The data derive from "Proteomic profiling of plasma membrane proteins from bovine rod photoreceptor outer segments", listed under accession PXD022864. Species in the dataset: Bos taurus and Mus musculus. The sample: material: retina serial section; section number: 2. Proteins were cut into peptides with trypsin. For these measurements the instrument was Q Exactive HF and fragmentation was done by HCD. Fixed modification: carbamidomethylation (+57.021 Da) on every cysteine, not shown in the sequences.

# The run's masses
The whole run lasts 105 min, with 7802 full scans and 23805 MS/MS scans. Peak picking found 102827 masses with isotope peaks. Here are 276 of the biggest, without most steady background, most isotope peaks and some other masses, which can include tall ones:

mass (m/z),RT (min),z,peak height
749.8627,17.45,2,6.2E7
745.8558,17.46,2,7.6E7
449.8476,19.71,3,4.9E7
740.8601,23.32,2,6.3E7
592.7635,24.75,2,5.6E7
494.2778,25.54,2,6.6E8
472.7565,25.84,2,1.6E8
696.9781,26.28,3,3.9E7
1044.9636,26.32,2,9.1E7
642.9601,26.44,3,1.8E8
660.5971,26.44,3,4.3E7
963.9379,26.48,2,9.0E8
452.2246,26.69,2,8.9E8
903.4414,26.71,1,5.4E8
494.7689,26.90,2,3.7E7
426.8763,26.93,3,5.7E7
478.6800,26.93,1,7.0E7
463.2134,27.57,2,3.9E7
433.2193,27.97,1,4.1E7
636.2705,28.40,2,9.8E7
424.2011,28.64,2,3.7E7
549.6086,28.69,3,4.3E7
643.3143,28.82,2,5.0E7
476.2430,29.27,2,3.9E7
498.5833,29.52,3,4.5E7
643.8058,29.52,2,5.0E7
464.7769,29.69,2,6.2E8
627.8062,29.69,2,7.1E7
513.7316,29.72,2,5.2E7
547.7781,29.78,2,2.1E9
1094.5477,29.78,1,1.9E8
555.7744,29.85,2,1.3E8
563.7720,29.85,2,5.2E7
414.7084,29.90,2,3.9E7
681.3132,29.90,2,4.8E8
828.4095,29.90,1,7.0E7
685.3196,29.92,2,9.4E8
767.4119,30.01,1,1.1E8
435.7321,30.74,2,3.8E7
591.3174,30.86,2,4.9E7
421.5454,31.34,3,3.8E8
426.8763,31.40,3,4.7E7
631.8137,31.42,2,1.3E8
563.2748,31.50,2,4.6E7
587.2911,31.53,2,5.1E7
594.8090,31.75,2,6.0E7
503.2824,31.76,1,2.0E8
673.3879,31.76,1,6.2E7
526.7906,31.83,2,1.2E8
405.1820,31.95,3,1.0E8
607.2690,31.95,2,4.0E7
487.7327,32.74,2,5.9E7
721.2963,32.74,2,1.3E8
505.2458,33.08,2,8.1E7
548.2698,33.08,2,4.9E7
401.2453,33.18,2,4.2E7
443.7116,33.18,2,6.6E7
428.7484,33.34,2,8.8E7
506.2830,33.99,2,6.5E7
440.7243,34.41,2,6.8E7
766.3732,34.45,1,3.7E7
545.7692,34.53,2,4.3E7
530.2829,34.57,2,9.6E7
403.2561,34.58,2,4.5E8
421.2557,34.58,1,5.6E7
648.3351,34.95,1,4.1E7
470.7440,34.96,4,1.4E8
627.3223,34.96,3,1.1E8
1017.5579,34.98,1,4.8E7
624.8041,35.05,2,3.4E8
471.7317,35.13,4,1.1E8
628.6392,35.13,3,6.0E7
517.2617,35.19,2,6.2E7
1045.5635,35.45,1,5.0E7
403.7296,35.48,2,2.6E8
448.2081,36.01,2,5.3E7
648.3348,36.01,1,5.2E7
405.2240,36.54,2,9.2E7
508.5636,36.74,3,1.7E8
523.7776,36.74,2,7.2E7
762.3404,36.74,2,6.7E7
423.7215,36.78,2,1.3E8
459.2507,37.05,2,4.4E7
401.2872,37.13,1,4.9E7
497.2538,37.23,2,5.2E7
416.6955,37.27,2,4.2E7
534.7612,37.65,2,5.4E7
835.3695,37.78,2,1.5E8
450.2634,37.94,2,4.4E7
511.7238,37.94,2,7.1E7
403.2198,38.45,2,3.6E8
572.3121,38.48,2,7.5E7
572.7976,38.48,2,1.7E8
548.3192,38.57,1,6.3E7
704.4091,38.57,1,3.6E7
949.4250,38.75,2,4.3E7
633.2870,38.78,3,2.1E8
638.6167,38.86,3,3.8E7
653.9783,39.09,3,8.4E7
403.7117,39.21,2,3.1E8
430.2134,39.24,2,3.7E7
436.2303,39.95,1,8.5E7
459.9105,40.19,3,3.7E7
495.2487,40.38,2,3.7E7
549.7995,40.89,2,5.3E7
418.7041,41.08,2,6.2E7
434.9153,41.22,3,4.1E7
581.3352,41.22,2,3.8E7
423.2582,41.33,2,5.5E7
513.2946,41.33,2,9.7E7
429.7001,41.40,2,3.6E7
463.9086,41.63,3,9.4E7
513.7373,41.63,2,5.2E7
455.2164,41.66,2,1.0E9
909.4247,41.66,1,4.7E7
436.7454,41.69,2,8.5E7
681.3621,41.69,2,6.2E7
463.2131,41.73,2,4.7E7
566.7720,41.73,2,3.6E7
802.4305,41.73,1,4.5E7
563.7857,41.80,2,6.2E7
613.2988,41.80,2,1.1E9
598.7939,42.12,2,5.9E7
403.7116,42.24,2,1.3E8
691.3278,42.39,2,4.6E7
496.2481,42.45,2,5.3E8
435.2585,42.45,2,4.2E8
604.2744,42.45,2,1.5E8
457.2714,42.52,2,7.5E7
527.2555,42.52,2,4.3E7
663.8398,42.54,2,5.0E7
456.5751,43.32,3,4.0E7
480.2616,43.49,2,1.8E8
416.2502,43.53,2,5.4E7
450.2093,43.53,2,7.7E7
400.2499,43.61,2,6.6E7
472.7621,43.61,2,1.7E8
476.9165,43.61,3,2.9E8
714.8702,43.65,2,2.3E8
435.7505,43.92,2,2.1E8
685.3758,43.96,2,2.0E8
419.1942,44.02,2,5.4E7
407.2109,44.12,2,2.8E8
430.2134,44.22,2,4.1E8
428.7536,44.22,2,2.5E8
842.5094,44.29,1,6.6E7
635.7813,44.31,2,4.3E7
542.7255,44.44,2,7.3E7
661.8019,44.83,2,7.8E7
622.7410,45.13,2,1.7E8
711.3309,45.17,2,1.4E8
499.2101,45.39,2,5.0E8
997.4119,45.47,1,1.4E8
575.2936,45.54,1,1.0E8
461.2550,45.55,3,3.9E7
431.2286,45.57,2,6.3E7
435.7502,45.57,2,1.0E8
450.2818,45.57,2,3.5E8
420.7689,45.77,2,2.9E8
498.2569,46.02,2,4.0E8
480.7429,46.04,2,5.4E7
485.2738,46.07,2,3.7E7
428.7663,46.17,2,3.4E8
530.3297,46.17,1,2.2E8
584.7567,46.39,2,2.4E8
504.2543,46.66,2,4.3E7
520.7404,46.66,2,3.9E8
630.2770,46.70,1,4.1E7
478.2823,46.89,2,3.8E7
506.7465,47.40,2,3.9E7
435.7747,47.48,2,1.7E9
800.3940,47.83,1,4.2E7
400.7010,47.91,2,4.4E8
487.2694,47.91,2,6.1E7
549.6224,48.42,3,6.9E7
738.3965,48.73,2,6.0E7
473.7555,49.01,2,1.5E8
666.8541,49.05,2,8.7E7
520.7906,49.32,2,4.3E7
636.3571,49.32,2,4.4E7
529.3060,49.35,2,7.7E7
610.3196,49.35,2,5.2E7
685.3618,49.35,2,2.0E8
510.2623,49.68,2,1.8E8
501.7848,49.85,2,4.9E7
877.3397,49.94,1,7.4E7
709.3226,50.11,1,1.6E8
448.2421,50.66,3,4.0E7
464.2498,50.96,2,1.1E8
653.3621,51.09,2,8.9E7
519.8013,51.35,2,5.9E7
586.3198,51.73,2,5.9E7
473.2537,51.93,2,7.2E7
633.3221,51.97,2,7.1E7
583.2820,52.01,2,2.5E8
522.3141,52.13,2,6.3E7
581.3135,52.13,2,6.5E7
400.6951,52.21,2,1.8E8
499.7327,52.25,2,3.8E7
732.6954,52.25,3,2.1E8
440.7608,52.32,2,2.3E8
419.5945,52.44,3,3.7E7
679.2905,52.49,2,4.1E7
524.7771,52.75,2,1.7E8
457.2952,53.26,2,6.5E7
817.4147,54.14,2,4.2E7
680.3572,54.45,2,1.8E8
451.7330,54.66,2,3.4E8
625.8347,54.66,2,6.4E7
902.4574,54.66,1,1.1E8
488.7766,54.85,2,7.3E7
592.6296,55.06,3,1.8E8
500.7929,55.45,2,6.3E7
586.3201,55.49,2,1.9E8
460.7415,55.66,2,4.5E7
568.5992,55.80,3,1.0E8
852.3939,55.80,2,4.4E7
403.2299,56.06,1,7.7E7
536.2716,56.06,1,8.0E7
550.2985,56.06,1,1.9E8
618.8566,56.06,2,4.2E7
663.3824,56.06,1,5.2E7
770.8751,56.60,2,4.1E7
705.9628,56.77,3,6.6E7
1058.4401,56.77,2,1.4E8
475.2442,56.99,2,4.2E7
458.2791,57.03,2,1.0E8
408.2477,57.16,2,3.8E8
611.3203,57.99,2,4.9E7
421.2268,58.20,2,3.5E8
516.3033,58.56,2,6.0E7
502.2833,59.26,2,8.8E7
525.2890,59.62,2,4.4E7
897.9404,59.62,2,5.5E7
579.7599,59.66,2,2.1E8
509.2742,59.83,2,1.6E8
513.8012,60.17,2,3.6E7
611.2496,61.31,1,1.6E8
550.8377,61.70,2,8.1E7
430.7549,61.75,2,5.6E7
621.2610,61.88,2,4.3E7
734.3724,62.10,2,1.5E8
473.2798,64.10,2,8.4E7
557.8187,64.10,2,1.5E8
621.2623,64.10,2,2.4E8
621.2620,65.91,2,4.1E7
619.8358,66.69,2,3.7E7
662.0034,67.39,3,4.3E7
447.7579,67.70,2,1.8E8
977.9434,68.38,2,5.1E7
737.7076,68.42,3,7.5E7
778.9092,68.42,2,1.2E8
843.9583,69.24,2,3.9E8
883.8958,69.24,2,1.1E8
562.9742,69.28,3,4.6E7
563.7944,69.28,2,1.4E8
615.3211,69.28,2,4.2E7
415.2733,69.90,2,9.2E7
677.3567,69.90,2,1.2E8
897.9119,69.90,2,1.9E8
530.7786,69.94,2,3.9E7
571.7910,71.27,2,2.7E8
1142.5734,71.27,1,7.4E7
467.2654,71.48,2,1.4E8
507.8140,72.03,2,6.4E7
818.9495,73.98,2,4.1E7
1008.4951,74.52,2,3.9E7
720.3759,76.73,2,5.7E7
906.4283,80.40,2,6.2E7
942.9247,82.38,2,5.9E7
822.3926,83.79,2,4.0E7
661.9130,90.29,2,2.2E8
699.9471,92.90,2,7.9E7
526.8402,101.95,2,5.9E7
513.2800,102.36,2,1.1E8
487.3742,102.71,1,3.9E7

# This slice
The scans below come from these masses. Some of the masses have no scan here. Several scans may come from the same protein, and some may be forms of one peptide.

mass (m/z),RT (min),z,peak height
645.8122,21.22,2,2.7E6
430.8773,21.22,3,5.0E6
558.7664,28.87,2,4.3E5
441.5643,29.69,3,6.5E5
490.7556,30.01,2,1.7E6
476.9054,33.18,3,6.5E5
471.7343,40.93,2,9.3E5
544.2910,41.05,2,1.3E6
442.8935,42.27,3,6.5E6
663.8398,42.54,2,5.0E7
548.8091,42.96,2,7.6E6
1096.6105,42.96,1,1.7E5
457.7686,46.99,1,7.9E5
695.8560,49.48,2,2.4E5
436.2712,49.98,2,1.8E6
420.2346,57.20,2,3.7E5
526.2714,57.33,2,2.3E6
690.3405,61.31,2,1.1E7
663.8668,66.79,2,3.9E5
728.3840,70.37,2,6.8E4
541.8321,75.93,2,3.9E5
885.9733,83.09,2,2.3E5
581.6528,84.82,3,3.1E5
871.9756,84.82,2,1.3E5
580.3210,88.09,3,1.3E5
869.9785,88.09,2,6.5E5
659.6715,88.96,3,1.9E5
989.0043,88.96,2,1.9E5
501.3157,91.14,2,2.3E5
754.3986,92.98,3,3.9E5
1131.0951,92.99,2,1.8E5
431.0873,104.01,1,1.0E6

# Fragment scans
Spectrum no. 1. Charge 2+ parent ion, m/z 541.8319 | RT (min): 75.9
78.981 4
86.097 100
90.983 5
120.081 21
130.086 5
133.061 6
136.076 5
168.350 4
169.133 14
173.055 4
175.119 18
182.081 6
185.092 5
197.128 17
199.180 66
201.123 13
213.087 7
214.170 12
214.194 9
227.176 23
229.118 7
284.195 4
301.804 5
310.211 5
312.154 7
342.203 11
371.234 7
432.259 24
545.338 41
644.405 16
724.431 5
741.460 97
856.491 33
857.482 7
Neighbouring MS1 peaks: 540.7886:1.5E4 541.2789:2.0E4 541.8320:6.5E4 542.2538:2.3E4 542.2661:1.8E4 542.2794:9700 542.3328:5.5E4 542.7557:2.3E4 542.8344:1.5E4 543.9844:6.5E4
ID: LLDPVLGSLR (very high)
Assignments: {"175.12": "y1", "432.26": "y4", "545.34": "y5", "644.41": "y6", "741.46": "y7", "371.23": "y7^2", "856.49": "y8", "227.18": "b2", "342.20": "b3", "724.43": "y7-NH3", "199.18": "a2", "169.13": "int. PV-CO", "185.09": "int. DP-CO", "197.13": "int. PV", "201.12": "int. SL", "213.09": "int. DP", "229.12": "int. LD", "310.21": "int. PVL", "312.15": "int. DPV", "86.10": "imm. L/I"}

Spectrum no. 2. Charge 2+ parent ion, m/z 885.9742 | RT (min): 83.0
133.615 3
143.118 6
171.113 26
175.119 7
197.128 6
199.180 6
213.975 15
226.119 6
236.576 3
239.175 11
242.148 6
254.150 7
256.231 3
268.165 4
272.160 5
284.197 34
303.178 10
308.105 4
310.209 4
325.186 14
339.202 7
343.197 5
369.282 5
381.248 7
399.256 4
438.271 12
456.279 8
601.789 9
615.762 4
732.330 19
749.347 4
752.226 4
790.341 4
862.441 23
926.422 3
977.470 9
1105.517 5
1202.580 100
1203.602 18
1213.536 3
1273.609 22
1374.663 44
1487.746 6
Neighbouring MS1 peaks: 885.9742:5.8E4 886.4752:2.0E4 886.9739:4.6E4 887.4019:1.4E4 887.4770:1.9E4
ID: VALITAPQDLW[Dioxidation]VEAGR (high)
Assignments: {"175.12": "y1", "303.18": "y3", "862.44": "y7", "977.47": "y8", "1105.52": "y9", "1202.58": "y10", "601.79": "y10^2", "1273.61": "y11", "1374.66": "y12", "1487.75": "y13", "171.11": "b2", "284.20": "b3", "732.33": "y6-NH3", "143.12": "a2", "226.12": "int. PQ"}

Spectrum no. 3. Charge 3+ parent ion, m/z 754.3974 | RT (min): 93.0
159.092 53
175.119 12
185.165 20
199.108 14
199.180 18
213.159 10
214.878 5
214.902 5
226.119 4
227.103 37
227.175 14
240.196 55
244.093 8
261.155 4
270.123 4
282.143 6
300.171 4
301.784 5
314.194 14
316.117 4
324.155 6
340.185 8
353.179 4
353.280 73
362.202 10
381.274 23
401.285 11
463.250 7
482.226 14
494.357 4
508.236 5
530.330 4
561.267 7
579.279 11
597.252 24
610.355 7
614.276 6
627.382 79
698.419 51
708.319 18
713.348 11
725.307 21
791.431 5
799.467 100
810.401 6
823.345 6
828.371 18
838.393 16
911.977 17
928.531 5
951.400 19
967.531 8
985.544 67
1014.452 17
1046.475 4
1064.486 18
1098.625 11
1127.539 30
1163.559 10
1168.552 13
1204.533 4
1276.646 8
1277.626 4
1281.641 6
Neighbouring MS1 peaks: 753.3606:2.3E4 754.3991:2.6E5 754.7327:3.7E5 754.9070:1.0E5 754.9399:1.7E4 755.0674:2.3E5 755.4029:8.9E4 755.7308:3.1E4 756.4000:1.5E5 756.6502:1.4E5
ID: VLPEPPSAEDQLWTAPELLR (very high)
Assignments: {"175.12": "y1", "401.29": "y3", "530.33": "y4", "627.38": "y5", "314.19": "y5^2", "698.42": "y6", "799.47": "y7", "985.54": "y8", "1098.63": "y9", "911.98": "y16^2", "213.16": "b2", "791.43": "b8", "1163.56": "b11", "1276.65": "b12", "610.36": "y5-NH3", "967.53": "y8-H2O", "185.17": "a2", "199.11": "int. PE-CO", "199.18": "int. LL-CO", "227.10": "int. PE", "227.18": "int. LL", "244.09": "int. DQ", "282.14": "int. PPS", "300.17": "int. LW", "316.12": "int. AED", "324.16": "int. PEP", "340.19": "int. LPE", "353.18": "int. PPSA", "482.23": "int. PPSAE", "508.24": "int. PEPPS", "579.28": "int. PEPPSA", "597.25": "int. PPSAED", "159.09": "imm. W"}

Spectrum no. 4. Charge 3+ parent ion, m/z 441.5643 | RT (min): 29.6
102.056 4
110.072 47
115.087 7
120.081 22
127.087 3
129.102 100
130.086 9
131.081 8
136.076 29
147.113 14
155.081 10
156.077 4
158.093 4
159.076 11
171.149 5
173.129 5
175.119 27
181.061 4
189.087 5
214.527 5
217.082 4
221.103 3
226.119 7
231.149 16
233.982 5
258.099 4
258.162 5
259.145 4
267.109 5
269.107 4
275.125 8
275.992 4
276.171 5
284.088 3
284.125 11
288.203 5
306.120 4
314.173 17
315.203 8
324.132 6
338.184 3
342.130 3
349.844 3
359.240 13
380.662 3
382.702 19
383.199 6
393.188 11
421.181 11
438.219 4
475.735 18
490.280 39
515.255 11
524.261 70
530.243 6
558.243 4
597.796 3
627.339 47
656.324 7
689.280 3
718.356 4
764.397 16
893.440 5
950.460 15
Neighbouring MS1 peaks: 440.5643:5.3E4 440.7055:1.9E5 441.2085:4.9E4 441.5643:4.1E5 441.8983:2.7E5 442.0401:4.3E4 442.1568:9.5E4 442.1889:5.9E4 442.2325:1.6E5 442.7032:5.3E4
ID: KFPGEHHMAIR (very high)
Assignments: {"175.12": "y1", "288.20": "y2", "359.24": "y3", "490.28": "y4", "627.34": "y5", "314.17": "y5^2", "764.40": "y6", "382.70": "y6^2", "893.44": "y7", "950.46": "y8", "475.74": "y8^2", "524.26": "y9^2", "349.84": "y9^3", "597.80": "y10^2", "276.17": "b2", "158.09": "y1-NH3", "438.22": "y7-H2O^2", "515.26": "y9-H2O^2", "258.16": "b2-H2O", "259.15": "b2-NH3", "127.09": "int. PG-CO", "155.08": "int. PG", "267.11": "int. EH", "269.11": "int. HM", "275.13": "int. HH", "284.13": "int. PGE", "306.12": "int. GEH-H2O", "324.13": "int. GEH", "421.18": "int. PGEH", "558.24": "int. PGEHH", "689.28": "int. PGEHHM", "102.06": "imm. E", "110.07": "imm. H", "120.08": "imm. F"}

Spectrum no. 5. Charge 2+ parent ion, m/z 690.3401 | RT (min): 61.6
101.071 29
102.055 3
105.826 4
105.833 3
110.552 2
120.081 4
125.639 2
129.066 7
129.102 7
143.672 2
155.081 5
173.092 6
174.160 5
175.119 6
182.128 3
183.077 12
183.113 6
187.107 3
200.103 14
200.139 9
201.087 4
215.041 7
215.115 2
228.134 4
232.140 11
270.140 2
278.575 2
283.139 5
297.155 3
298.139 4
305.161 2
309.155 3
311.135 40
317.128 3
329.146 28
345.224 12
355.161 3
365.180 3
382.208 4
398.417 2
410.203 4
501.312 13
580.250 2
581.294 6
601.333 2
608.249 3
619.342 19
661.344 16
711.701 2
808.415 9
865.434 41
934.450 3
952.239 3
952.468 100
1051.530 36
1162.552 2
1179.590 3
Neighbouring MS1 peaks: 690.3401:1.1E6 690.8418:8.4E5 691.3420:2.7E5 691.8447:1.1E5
ID: EAQVSGFCGVLGR (very high)
Assignments: {"175.12": "y1", "232.14": "y2", "345.22": "y3", "501.31": "y5", "661.34": "y6", "808.42": "y7", "865.43": "y8", "952.47": "y9", "1051.53": "y10", "1179.59": "y11", "201.09": "b2", "329.15": "b3", "215.12": "y2-NH3", "934.45": "y9-H2O", "581.29": "y11-H2O^2", "183.08": "b2-H2O", "311.14": "b3-H2O", "410.20": "b4-H2O", "102.06": "a1", "173.09": "a2", "187.11": "int. VS", "200.10": "int. AQ", "200.14": "int. QV-CO", "228.13": "int. QV", "317.13": "int. CGV", "101.07": "imm. Q", "120.08": "imm. F"}

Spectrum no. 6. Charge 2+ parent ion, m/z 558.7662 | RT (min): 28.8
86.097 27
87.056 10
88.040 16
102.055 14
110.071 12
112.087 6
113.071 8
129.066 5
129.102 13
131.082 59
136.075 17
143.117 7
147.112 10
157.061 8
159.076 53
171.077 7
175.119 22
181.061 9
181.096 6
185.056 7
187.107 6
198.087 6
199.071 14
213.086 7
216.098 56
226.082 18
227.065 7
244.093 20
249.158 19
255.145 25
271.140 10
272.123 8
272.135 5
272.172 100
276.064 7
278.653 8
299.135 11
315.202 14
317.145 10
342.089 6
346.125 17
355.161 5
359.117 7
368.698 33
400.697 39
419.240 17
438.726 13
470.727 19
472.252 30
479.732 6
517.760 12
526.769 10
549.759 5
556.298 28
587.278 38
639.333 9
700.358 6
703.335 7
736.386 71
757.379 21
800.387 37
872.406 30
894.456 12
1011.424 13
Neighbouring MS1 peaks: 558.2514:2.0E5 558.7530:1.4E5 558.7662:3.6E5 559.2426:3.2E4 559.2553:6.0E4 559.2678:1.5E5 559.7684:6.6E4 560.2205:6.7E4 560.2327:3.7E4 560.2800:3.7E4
ID: SAGTPM[Oxidation]HFPR (very high)
Assignments: {"175.12": "y1", "272.17": "y2", "419.24": "y3", "556.30": "y4", "703.34": "y5", "800.39": "y6", "400.70": "y6^2", "479.73": "y8^2", "159.08": "b2", "216.10": "b3", "317.15": "b4", "255.15": "y2-NH3", "639.33": "y5-CH4SO", "736.39": "y6-CH4SO", "368.70": "y6-CH4SO^2", "894.46": "y8-CH4SO", "470.73": "y8-H2O^2", "198.09": "b3-H2O", "299.14": "b4-H2O", "131.08": "a2", "526.77": "p-CH4SO^2", "549.76": "p-H2O^2", "129.07": "int. AG", "110.07": "imm. H", "112.09": "imm. R-NH3"}

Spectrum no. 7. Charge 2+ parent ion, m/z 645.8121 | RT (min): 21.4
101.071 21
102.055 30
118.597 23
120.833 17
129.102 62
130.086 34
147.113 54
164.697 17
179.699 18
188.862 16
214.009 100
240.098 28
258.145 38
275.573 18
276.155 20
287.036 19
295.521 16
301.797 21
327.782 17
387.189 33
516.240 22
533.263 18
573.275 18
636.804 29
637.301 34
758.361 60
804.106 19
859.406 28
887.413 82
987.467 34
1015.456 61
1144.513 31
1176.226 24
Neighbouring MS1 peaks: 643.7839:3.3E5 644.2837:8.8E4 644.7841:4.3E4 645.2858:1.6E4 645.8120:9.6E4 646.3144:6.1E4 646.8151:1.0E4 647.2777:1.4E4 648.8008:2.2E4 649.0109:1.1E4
ID: ERTEELEQEK (very high)
Assignments: {"147.11": "y1", "276.16": "y2", "533.26": "y4", "516.24": "b4", "758.36": "b6", "887.41": "b7", "1015.46": "b8", "1144.51": "b9", "129.10": "y1-H2O", "130.09": "y1-NH3", "258.15": "y2-H2O", "387.19": "y3-NH3", "987.47": "y8-H2O", "102.06": "a1", "636.80": "p-H2O^2", "637.30": "p-NH3^2", "101.07": "imm. Q"}

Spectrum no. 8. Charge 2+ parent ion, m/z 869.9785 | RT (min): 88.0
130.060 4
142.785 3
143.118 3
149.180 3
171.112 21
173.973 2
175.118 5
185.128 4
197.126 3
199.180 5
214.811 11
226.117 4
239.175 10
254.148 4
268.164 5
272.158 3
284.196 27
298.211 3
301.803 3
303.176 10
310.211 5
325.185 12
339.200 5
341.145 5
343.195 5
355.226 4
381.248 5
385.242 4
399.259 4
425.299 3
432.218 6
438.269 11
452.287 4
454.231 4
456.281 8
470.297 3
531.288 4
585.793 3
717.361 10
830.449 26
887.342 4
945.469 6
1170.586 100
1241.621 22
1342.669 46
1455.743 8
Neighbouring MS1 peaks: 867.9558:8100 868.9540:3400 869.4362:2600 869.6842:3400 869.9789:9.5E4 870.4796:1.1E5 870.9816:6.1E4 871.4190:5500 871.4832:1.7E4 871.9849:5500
Against scan 2, this peptide measures about 31.99 Da lighter. Recurring here: scan 2's b2, b3, y1 and y3. Moved by the same mass, divided by the ion's charge: that scan's y7 to 830.45, y8 to 945.47, y10 to 1170.59, y10^2 to 585.79, y11 to 1241.62.
ID: VALITAPQDLWVEAGR (very high)
Assignments: {"175.12": "y1", "303.18": "y3", "432.22": "y4", "531.29": "y5", "717.36": "y6", "830.45": "y7", "945.47": "y8", "1170.59": "y10", "585.79": "y10^2", "1241.62": "y11", "1342.67": "y12", "1455.74": "y13", "171.11": "b2", "284.20": "b3", "143.12": "a2", "185.13": "int. AL", "226.12": "int. PQ", "298.21": "int. ALI", "341.15": "int. PQD", "399.26": "int. ALIT", "454.23": "int. PQDL"}

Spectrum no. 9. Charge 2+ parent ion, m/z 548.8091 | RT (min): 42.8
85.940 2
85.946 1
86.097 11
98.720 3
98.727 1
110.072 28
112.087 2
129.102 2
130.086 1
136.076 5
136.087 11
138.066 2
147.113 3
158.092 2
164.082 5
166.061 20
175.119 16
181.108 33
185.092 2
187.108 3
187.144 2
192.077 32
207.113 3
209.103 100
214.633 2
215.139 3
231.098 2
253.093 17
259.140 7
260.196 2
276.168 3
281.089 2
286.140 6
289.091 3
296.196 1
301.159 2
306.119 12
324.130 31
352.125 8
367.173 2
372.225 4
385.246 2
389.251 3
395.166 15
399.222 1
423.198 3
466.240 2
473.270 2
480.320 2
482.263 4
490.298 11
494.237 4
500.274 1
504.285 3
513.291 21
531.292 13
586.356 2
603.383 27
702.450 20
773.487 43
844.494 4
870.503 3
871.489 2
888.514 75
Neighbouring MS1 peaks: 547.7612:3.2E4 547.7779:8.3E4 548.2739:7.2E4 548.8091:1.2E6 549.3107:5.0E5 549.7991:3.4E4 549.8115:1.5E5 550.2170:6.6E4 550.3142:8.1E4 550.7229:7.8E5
ID: AHDAVLTLTR (very high)
Assignments: {"175.12": "y1", "276.17": "y2", "389.25": "y3", "490.30": "y4", "603.38": "y5", "702.45": "y6", "773.49": "y7", "888.51": "y8", "513.29": "y9^2", "209.10": "b2", "324.13": "b3", "395.17": "b4", "494.24": "b5", "158.09": "y1-NH3", "259.14": "y2-NH3", "372.23": "y3-NH3", "473.27": "y4-NH3", "586.36": "y5-NH3", "870.50": "y8-H2O", "871.49": "y8-NH3", "504.29": "y9-H2O^2", "306.12": "b3-H2O", "181.11": "a2", "367.17": "a4", "466.24": "a5", "187.14": "int. LT-CO", "215.14": "int. LT", "253.09": "int. HD", "286.14": "int. DAV", "385.25": "int. AVLT", "399.22": "int. DAVL", "423.20": "int. HDAV", "86.10": "imm. L/I", "110.07": "imm. H", "112.09": "imm. R-NH3"}

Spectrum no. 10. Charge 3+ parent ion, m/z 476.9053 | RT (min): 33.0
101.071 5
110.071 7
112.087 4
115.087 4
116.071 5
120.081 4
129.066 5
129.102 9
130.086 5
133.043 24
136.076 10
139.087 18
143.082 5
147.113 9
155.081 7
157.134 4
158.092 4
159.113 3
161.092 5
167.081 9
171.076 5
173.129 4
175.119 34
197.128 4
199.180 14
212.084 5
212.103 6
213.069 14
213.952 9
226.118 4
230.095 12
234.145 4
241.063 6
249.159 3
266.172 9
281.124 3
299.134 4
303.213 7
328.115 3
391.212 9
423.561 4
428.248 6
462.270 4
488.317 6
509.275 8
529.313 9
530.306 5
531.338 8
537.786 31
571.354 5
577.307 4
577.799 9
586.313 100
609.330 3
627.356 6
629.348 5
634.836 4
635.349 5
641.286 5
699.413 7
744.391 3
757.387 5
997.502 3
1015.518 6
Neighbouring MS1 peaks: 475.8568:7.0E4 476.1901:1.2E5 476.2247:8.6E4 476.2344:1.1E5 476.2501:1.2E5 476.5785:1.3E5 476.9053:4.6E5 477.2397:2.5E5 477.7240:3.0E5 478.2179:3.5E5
ID: CPPGGSVQDSLRR (very high)
Assignments: {"175.12": "y1", "531.34": "y4", "266.17": "y4^2", "509.28": "y9^2", "537.79": "y10^2", "586.31": "y11^2", "391.21": "y11^3", "634.84": "y12^2", "423.56": "y12^3", "158.09": "y1-NH3", "428.25": "y7-H2O^2", "577.31": "y11-H2O^2", "577.80": "y11-NH3^2", "133.04": "a1", "230.10": "a2", "155.08": "int. PG", "212.10": "int. PGG", "299.13": "int. PGGS", "101.07": "imm. Q", "112.09": "imm. R-NH3"}

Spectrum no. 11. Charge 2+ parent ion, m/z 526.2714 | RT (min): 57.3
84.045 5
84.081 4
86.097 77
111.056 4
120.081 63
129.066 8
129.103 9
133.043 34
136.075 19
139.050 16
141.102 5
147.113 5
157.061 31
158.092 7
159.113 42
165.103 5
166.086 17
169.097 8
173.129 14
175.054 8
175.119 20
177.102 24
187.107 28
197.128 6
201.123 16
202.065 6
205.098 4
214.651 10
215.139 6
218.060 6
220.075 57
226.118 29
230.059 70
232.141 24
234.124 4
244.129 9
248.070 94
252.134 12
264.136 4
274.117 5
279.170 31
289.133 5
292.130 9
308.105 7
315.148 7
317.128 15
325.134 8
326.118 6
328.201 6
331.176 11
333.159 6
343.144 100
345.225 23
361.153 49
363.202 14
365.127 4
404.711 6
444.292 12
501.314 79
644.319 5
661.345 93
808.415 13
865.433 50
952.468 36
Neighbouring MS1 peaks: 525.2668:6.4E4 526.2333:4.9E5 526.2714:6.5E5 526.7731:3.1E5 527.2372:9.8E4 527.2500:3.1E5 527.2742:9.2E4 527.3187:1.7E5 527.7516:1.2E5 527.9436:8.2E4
Against scan 5, the neutral mass is about 328.14 Da lighter. Recurring here: scan 5's y1, y2, y3, y5, y6, y7, y8 and y9.
ID: VSGFCGVLGR (very high)
Assignments: {"175.12": "y1", "232.14": "y2", "345.23": "y3", "444.29": "y4", "501.31": "y5", "661.35": "y6", "331.18": "y6^2", "808.42": "y7", "404.71": "y7^2", "865.43": "y8", "952.47": "y9", "187.11": "b2", "244.13": "b3", "158.09": "y1-NH3", "328.20": "y3-NH3", "644.32": "y6-NH3", "169.10": "b2-H2O", "226.12": "b3-H2O", "159.11": "a2", "177.10": "int. GF-CO", "205.10": "int. GF", "218.06": "int. CG", "274.12": "int. SGF-H2O", "292.13": "int. SGF", "308.11": "int. FC", "317.13": "int. CGV", "365.13": "int. GFC", "86.10": "imm. L/I", "120.08": "imm. F", "133.04": "imm. C(cam)"}

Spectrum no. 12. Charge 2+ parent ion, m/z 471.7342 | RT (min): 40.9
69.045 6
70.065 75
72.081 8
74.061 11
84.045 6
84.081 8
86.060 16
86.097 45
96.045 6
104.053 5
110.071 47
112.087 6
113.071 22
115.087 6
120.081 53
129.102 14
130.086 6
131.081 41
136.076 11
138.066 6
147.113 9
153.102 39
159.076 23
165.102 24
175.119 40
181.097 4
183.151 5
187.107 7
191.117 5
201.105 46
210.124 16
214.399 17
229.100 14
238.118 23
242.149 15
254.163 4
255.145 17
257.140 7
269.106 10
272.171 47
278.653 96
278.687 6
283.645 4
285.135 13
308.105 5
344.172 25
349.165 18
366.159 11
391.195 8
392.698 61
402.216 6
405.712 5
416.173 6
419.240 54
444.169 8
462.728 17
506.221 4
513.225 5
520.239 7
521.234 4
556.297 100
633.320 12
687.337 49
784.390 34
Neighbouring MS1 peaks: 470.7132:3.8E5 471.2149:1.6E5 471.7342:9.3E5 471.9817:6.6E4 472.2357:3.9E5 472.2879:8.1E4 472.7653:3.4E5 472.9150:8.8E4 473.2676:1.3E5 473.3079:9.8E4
Relative to scan 6, the neutral mass is about 174.06 Da lighter. Recurring here: scan 6's y1, y2, y3 and y4. Moved by the same mass, divided by the ion's charge: scan 6's y8^2 to 392.70 (y6^2 here).
ID: GTPMHFPR (very high)
Assignments: {"175.12": "y1", "272.17": "y2", "419.24": "y3", "556.30": "y4", "278.65": "y4^2", "687.34": "y5", "344.17": "y5^2", "784.39": "y6", "392.70": "y6^2", "159.08": "b2", "254.16": "y2-H2O", "255.15": "y2-NH3", "402.22": "y3-NH3", "238.12": "b3-H2O", "506.22": "b5-H2O", "131.08": "a2", "462.73": "p-H2O^2", "201.11": "int. PM-CO", "229.10": "int. PM", "257.14": "int. HF-CO", "269.11": "int. MH", "285.14": "int. HF", "366.16": "int. PMH", "416.17": "int. MHF", "513.23": "int. PMHF", "70.07": "imm. P", "74.06": "imm. T", "104.05": "imm. M", "110.07": "imm. H", "112.09": "imm. R-NH3", "120.08": "imm. F"}

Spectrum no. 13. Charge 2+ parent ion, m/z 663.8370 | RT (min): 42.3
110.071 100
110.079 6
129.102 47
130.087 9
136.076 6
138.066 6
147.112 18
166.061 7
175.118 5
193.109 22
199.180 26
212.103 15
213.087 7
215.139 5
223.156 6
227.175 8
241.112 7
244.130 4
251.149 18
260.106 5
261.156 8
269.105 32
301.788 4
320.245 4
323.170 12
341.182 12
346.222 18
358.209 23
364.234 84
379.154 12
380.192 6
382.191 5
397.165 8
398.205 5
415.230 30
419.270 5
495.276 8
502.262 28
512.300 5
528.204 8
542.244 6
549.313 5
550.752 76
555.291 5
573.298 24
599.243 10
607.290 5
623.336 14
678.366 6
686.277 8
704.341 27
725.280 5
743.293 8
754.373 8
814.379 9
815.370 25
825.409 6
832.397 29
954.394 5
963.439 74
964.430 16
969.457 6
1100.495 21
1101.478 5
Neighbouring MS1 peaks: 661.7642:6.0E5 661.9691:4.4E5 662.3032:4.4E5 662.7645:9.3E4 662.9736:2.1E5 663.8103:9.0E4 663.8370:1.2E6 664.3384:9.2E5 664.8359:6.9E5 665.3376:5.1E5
ID: LLHMQMASGPNK (very high)
Assignments: {"147.11": "y1", "261.16": "y2", "358.21": "y3", "415.23": "y4", "502.26": "y5", "573.30": "y6", "704.34": "y7", "832.40": "y8", "963.44": "y9", "1100.50": "y10", "550.75": "y10^2", "607.29": "y11^2", "227.18": "b2", "364.23": "b3", "495.28": "b4", "623.34": "b5", "754.37": "b6", "825.41": "b7", "969.46": "b9", "129.10": "y1-H2O", "130.09": "y1-NH3", "244.13": "y2-NH3", "341.18": "y3-NH3", "398.21": "y4-NH3", "555.29": "y6-H2O", "814.38": "y8-H2O", "815.37": "y8-NH3", "542.24": "y10-NH3^2", "346.22": "b3-H2O", "199.18": "a2", "212.10": "int. PN", "223.16": "int. LH-CO", "241.11": "int. HM-CO", "251.15": "int. LH", "260.11": "int. MQ", "269.11": "int. HM", "382.19": "int. LHM", "397.17": "int. HMQ", "528.20": "int. HMQM", "110.07": "imm. H"}

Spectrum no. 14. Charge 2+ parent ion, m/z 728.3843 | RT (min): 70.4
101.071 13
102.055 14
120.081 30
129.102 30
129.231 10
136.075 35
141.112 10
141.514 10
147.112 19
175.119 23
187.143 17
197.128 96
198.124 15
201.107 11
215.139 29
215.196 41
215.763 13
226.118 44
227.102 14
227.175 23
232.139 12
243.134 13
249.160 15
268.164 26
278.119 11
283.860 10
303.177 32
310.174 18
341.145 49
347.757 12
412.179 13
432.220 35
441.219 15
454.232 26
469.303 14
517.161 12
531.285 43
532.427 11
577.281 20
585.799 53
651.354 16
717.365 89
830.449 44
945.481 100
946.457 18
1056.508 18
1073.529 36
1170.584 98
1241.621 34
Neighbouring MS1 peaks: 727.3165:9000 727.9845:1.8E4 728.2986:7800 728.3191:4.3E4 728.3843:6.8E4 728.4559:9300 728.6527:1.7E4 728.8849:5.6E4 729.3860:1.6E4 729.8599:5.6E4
Compared with scan 8, the neutral mass is about 283.19 Da lighter. Shared peaks include scan 8's y4, y5, y6, y7, y8, y10, y10^2 and y11.
ID: ITAPQDLWVEAGR (very high)
Assignments: {"175.12": "y1", "232.14": "y2", "303.18": "y3", "432.22": "y4", "531.29": "y5", "717.37": "y6", "830.45": "y7", "945.48": "y8", "1073.53": "y9", "1170.58": "y10", "585.80": "y10^2", "1241.62": "y11", "215.14": "b2", "1056.51": "y9-NH3", "577.28": "y10-NH3^2", "197.13": "b2-H2O", "268.16": "b3-H2O", "187.14": "a2", "198.12": "int. PQ-CO", "226.12": "int. PQ", "341.15": "int. PQD", "412.18": "int. APQD", "101.07": "imm. Q", "102.06": "imm. E"}

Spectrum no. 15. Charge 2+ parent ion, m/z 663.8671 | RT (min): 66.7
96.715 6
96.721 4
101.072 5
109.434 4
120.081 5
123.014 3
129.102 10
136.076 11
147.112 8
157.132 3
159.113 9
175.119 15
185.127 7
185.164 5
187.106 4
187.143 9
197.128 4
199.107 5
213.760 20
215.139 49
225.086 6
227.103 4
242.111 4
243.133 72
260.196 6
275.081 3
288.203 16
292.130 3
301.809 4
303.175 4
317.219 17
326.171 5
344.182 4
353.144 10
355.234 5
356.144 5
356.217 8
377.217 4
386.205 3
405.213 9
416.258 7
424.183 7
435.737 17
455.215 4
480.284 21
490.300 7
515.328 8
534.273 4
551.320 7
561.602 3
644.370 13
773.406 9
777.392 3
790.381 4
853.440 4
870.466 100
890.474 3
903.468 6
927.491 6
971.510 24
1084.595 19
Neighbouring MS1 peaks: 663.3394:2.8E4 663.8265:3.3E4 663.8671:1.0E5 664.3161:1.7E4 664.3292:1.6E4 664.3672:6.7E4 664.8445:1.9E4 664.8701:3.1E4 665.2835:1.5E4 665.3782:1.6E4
ID: LELTPEEVIQR (very high)
Assignments: {"175.12": "y1", "303.18": "y2", "416.26": "y3", "515.33": "y4", "644.37": "y5", "773.41": "y6", "870.47": "y7", "435.74": "y7^2", "971.51": "y8", "1084.60": "y9", "243.13": "b2", "356.22": "b3", "853.44": "y7-NH3", "215.14": "a2", "199.11": "int. TP", "227.10": "int. PE", "326.17": "int. ELT-H2O", "344.18": "int. ELT", "356.14": "int. PEE", "455.22": "int. PEEV", "101.07": "imm. Q"}

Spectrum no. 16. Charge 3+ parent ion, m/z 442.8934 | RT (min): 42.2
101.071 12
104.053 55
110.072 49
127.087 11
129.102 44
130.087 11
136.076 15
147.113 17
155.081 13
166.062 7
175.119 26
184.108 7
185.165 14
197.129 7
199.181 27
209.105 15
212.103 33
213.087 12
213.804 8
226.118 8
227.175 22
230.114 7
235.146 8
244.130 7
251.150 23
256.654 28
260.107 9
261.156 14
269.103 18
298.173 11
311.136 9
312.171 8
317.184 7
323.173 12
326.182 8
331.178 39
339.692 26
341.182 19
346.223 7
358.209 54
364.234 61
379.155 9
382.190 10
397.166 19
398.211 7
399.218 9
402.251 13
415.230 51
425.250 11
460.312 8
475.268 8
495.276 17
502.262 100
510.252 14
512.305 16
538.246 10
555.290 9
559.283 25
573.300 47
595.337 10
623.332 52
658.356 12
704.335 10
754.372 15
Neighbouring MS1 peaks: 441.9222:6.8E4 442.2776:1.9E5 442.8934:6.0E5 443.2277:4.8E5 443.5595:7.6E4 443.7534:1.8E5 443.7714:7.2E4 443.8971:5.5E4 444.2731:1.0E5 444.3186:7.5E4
Same neutral mass as scan 13, at another charge and at about the same time. The peaks in common include that scan's b6, y1, y2, y3, y4, y5, y6 and y7.
ID: LLHMQMASGPNK (very high)
Assignments: {"147.11": "y1", "261.16": "y2", "358.21": "y3", "415.23": "y4", "502.26": "y5", "573.30": "y6", "704.34": "y7", "227.18": "b2", "364.23": "b3", "495.28": "b4", "623.33": "b5", "312.17": "b5^2", "754.37": "b6", "129.10": "y1-H2O", "130.09": "y1-NH3", "244.13": "y2-NH3", "341.18": "y3-NH3", "555.29": "y6-H2O", "346.22": "b3-H2O", "199.18": "a2", "595.34": "a5", "127.09": "int. GP-CO", "155.08": "int. GP", "184.11": "int. PN-CO", "212.10": "int. PN", "251.15": "int. LH", "260.11": "int. MQ", "382.19": "int. LHM", "397.17": "int. HMQ", "510.25": "int. LHMQ", "101.07": "imm. Q", "104.05": "imm. M", "110.07": "imm. H"}

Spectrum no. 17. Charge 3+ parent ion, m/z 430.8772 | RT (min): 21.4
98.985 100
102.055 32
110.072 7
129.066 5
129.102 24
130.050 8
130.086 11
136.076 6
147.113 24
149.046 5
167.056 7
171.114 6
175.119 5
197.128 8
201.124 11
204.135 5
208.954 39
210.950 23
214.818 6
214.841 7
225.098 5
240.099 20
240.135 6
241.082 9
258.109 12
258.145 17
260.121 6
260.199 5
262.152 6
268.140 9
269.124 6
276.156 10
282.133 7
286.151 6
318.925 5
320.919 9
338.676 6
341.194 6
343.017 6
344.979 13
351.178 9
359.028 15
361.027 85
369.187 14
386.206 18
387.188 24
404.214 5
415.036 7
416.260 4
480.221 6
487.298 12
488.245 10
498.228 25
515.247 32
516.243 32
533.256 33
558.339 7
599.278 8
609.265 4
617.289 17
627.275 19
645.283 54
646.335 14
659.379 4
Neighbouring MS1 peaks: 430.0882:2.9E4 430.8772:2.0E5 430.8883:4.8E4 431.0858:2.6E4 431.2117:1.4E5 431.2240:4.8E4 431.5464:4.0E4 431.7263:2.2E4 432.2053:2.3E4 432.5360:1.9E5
The same neutral mass as scan 7, at another charge and at about the same time. Shared peaks include scan 7's b4, y1, y2 and y4.
ID: ERTEELEQEK (very high)
Assignments: {"147.11": "y1", "276.16": "y2", "404.21": "y3", "533.26": "y4", "646.34": "y5", "286.15": "b2", "516.24": "b4", "645.28": "b5", "129.10": "y1-H2O", "130.09": "y1-NH3", "258.15": "y2-H2O", "386.21": "y3-H2O", "387.19": "y3-NH3", "515.25": "y4-H2O", "268.14": "b2-H2O", "269.12": "b2-NH3", "369.19": "b3-H2O", "498.23": "b4-H2O", "627.28": "b5-H2O", "102.06": "a1", "488.25": "a4", "617.29": "a5"}

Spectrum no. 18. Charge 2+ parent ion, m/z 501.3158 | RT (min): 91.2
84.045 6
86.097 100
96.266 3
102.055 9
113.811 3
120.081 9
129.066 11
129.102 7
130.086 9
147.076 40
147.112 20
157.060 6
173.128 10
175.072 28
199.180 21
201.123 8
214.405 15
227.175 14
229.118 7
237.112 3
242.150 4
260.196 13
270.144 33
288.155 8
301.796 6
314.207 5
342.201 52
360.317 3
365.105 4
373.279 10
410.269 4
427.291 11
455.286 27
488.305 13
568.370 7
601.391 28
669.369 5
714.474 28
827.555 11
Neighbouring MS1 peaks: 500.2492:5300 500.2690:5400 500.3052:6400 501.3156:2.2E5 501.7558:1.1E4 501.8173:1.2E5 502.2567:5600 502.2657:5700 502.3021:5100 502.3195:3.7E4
ID: SSLLLDLIK (very high)
Assignments: {"147.11": "y1", "260.20": "y2", "373.28": "y3", "488.31": "y4", "601.39": "y5", "714.47": "y6", "827.56": "y7", "175.07": "b2", "288.16": "b3", "129.10": "y1-H2O", "130.09": "y1-NH3", "157.06": "b2-H2O", "270.14": "b3-H2O", "147.08": "a2", "173.13": "int. SL-CO", "199.18": "int. LL-CO", "201.12": "int. SL", "227.18": "int. LL", "229.12": "int. LD", "314.21": "int. SLL", "342.20": "int. LLD", "427.29": "int. SLLL", "455.29": "int. LLLD", "86.10": "imm. L/I"}

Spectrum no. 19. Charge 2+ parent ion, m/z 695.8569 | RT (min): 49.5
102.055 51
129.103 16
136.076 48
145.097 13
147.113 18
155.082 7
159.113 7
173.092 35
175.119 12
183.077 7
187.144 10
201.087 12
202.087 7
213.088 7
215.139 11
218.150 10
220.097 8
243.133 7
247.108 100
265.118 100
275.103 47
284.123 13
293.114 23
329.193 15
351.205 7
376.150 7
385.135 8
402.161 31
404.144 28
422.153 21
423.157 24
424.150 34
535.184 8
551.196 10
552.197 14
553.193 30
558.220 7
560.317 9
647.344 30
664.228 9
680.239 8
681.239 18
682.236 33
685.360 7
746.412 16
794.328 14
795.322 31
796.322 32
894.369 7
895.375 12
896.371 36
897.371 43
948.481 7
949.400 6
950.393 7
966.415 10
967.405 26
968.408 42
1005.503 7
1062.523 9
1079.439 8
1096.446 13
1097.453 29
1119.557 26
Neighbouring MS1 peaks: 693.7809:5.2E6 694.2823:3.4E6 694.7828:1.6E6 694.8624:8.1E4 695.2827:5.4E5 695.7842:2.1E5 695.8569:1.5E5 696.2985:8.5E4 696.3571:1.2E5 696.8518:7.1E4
ID: TAVGGGW[Oxidation]VSGASVAR (low)
Assignments: {"175.12": "y1", "560.32": "y6", "647.34": "y7", "746.41": "y8", "948.48": "y9", "1005.50": "y10", "1062.52": "y11", "1119.56": "y12", "173.09": "b2", "155.08": "b2-H2O", "145.10": "a2"}

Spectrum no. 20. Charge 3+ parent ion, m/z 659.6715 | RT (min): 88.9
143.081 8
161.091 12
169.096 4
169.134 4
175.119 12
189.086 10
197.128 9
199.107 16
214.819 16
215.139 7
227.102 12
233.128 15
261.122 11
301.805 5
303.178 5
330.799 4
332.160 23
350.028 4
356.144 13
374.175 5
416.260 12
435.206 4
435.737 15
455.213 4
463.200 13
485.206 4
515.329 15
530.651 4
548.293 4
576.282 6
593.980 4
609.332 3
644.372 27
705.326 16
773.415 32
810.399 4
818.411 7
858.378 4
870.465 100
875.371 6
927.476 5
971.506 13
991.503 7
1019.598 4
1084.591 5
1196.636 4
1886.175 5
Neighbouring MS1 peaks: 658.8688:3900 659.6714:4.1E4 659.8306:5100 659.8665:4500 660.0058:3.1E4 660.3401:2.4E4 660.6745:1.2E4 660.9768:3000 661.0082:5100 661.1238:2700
Relative to scan 15, this peptide measures about 650.27 Da heavier. Recurring here: scan 15's y3, y4, y5, y6, y7, y7^2, y8 and y9.
ID: STPYAMLELTPEEVIQR (very high)
Assignments: {"175.12": "y1", "303.18": "y2", "416.26": "y3", "515.33": "y4", "644.37": "y5", "773.42": "y6", "870.47": "y7", "435.74": "y7^2", "971.51": "y8", "1084.59": "y9", "189.09": "b2", "161.09": "a2", "197.13": "int. LT-H2O", "199.11": "int. TP", "215.14": "int. LT", "227.10": "int. PE", "233.13": "int. PY-CO", "261.12": "int. PY", "332.16": "int. PYA", "356.14": "int. PEE", "374.18": "int. MLE", "455.21": "int. PEEV", "463.20": "int. PYAM", "576.28": "int. PYAML", "705.33": "int. PYAMLE"}

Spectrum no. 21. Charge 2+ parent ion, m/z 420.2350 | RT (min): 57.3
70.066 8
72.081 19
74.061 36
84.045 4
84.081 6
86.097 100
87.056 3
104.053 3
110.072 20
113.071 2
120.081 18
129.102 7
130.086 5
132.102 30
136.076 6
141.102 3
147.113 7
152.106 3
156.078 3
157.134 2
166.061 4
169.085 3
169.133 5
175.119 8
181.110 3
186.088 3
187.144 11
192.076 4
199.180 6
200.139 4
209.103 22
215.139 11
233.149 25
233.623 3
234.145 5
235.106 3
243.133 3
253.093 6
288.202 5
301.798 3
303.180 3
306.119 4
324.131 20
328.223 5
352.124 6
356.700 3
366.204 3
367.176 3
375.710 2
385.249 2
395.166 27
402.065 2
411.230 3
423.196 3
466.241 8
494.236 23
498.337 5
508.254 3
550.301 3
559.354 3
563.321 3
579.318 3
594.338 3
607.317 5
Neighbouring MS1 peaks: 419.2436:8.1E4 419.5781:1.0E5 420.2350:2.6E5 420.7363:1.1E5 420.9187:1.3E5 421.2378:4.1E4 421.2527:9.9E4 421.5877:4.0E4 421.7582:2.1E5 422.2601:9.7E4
Against scan 9, the neutral mass is about 257.15 Da lighter. Recurring here: that scan's b2, b3, b4 and b5. Moved by the same mass: scan 9's y3 to 132.10 (y1 here), y4 to 233.15 (y2 here).
ID: AHDAVLTL (very high)
Assignments: {"132.10": "y1", "233.15": "y2", "209.10": "b2", "324.13": "b3", "395.17": "b4", "494.24": "b5", "607.32": "b6", "215.14": "y2-H2O", "328.22": "y3-H2O", "375.71": "y7-H2O^2", "306.12": "b3-H2O", "181.11": "a2", "466.24": "a5", "411.23": "p-H2O^2", "253.09": "int. HD", "423.20": "int. HDAV", "72.08": "imm. V", "74.06": "imm. T", "86.10": "imm. L/I", "110.07": "imm. H"}

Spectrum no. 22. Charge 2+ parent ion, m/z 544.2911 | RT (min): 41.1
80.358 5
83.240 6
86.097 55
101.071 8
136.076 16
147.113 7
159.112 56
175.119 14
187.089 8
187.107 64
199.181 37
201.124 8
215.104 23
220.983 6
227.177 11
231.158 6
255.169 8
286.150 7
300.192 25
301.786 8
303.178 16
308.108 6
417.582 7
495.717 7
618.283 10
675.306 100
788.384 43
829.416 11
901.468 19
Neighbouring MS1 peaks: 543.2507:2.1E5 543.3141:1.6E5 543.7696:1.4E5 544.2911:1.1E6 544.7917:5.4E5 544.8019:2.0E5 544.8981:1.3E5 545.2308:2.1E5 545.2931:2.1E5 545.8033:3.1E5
ID: SVLLGGEEQR (very high)
Assignments: {"175.12": "y1", "303.18": "y2", "618.28": "y5", "675.31": "y6", "788.38": "y7", "901.47": "y8", "187.11": "b2", "300.19": "b3", "286.15": "y2-NH3", "159.11": "a2", "199.18": "int. LL-CO", "227.18": "int. LL", "86.10": "imm. L/I", "101.07": "imm. Q"}

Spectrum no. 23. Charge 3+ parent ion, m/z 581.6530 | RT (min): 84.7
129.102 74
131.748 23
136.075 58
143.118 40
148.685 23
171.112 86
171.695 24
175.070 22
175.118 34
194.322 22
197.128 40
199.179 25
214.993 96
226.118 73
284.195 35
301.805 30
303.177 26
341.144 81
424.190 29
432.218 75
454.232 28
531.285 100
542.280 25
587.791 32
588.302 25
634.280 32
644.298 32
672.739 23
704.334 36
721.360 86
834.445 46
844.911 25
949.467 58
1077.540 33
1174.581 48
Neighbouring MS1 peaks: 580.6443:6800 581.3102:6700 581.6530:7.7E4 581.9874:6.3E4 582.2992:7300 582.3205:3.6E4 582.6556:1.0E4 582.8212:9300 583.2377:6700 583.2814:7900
Compared with scan 8, the neutral mass is about 3.99 Da heavier. The peaks in common include scan 8's b2, b3, y1, y3, y4 and y5. Shifted by that mass, divided by the ion's charge: that scan's y6 to 721.36, y7 to 834.45, y8 to 949.47, y10 to 1174.58, y10^2 to 587.79.
ID: VALITAPQDLW[Trp->Kynurenin]VEAGR (high)
Assignments: {"175.12": "y1", "303.18": "y3", "432.22": "y4", "531.29": "y5", "721.36": "y6", "834.45": "y7", "949.47": "y8", "1077.54": "y9", "1174.58": "y10", "587.79": "y10^2", "171.11": "b2", "284.20": "b3", "704.33": "y6-NH3", "143.12": "a2", "226.12": "int. PQ", "341.14": "int. PQD", "644.30": "int. PQDLW[Trp->Kynurenin]"}

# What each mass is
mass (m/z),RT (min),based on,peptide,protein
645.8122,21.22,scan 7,ERTEELEQEK,Gucy2e
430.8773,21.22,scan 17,ERTEELEQEK,Gucy2e
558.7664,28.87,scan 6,SAGTPM[Oxidation]HFPR,Gucy2e
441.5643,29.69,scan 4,KFPGEHHMAIR,Gucy2e
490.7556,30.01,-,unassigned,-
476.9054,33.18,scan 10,CPPGGSVQDSLRR,Gucy2e
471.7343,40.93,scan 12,GTPMHFPR,Gucy2e
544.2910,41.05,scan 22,SVLLGGEEQR,Gucy2e (or a close relative)
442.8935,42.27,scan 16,LLHMQMASGPNK,Gucy2e
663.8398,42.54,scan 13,LLHMQMASGPNK,Gucy2e
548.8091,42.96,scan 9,AHDAVLTLTR,Gucy2e (or a close relative)
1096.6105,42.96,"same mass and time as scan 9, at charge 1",AHDAVLTLTR,Gucy2e (or a close relative)
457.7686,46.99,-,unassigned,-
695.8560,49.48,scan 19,TAVGGGW[Oxidation]VSGASVAR (only a guess),"Gucy2e, if the peptide is right"
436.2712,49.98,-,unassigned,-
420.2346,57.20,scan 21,AHDAVLTL,Gucy2e (or a close relative)
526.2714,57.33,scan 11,VSGFCGVLGR,Gucy2e
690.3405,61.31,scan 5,EAQVSGFCGVLGR,Gucy2e
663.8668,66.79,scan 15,LELTPEEVIQR,Gucy2e
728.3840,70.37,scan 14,ITAPQDLWVEAGR,Gucy2e
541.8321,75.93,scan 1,LLDPVLGSLR,Gucy2e
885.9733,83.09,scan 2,VALITAPQDLW[Dioxidation]VEAGR,Gucy2e
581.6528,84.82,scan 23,VALITAPQDLW[Trp->Kynurenin]VEAGR,Gucy2e
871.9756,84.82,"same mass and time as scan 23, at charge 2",VALITAPQDLW[Trp->Kynurenin]VEAGR,Gucy2e
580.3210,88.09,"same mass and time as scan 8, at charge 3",VALITAPQDLWVEAGR,Gucy2e
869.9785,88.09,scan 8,VALITAPQDLWVEAGR,Gucy2e
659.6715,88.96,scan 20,STPYAMLELTPEEVIQR,Gucy2e
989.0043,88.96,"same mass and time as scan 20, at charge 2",STPYAMLELTPEEVIQR,Gucy2e
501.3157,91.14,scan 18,SSLLLDLIK,Gucy2e (or a close relative)
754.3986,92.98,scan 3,VLPEPPSAEDQLWTAPELLR,Gucy2e (or a close relative)
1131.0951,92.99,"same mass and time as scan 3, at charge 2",VLPEPPSAEDQLWTAPELLR,Gucy2e (or a close relative)
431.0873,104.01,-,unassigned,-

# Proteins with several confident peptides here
- Scans 1, 2, 3, 4, 5, 6, 7, 8, 9, 10, 11, 12, 13, 14, 15, 16, 17, 18, 20, 21, 22 and 23: 18 peptides of Retinal guanylyl cyclase 1 (Gucy2e, P52785). These scans cover residues 187-202, 251-260, 307-316, 318-330, 387-399, 422-441, 494-505, 567-577, 647-655, 699-718, 746-762 and 840-849 of its 1108 residues. 5 of the peptides could also come from a close relative. Scan 19 may belong here too.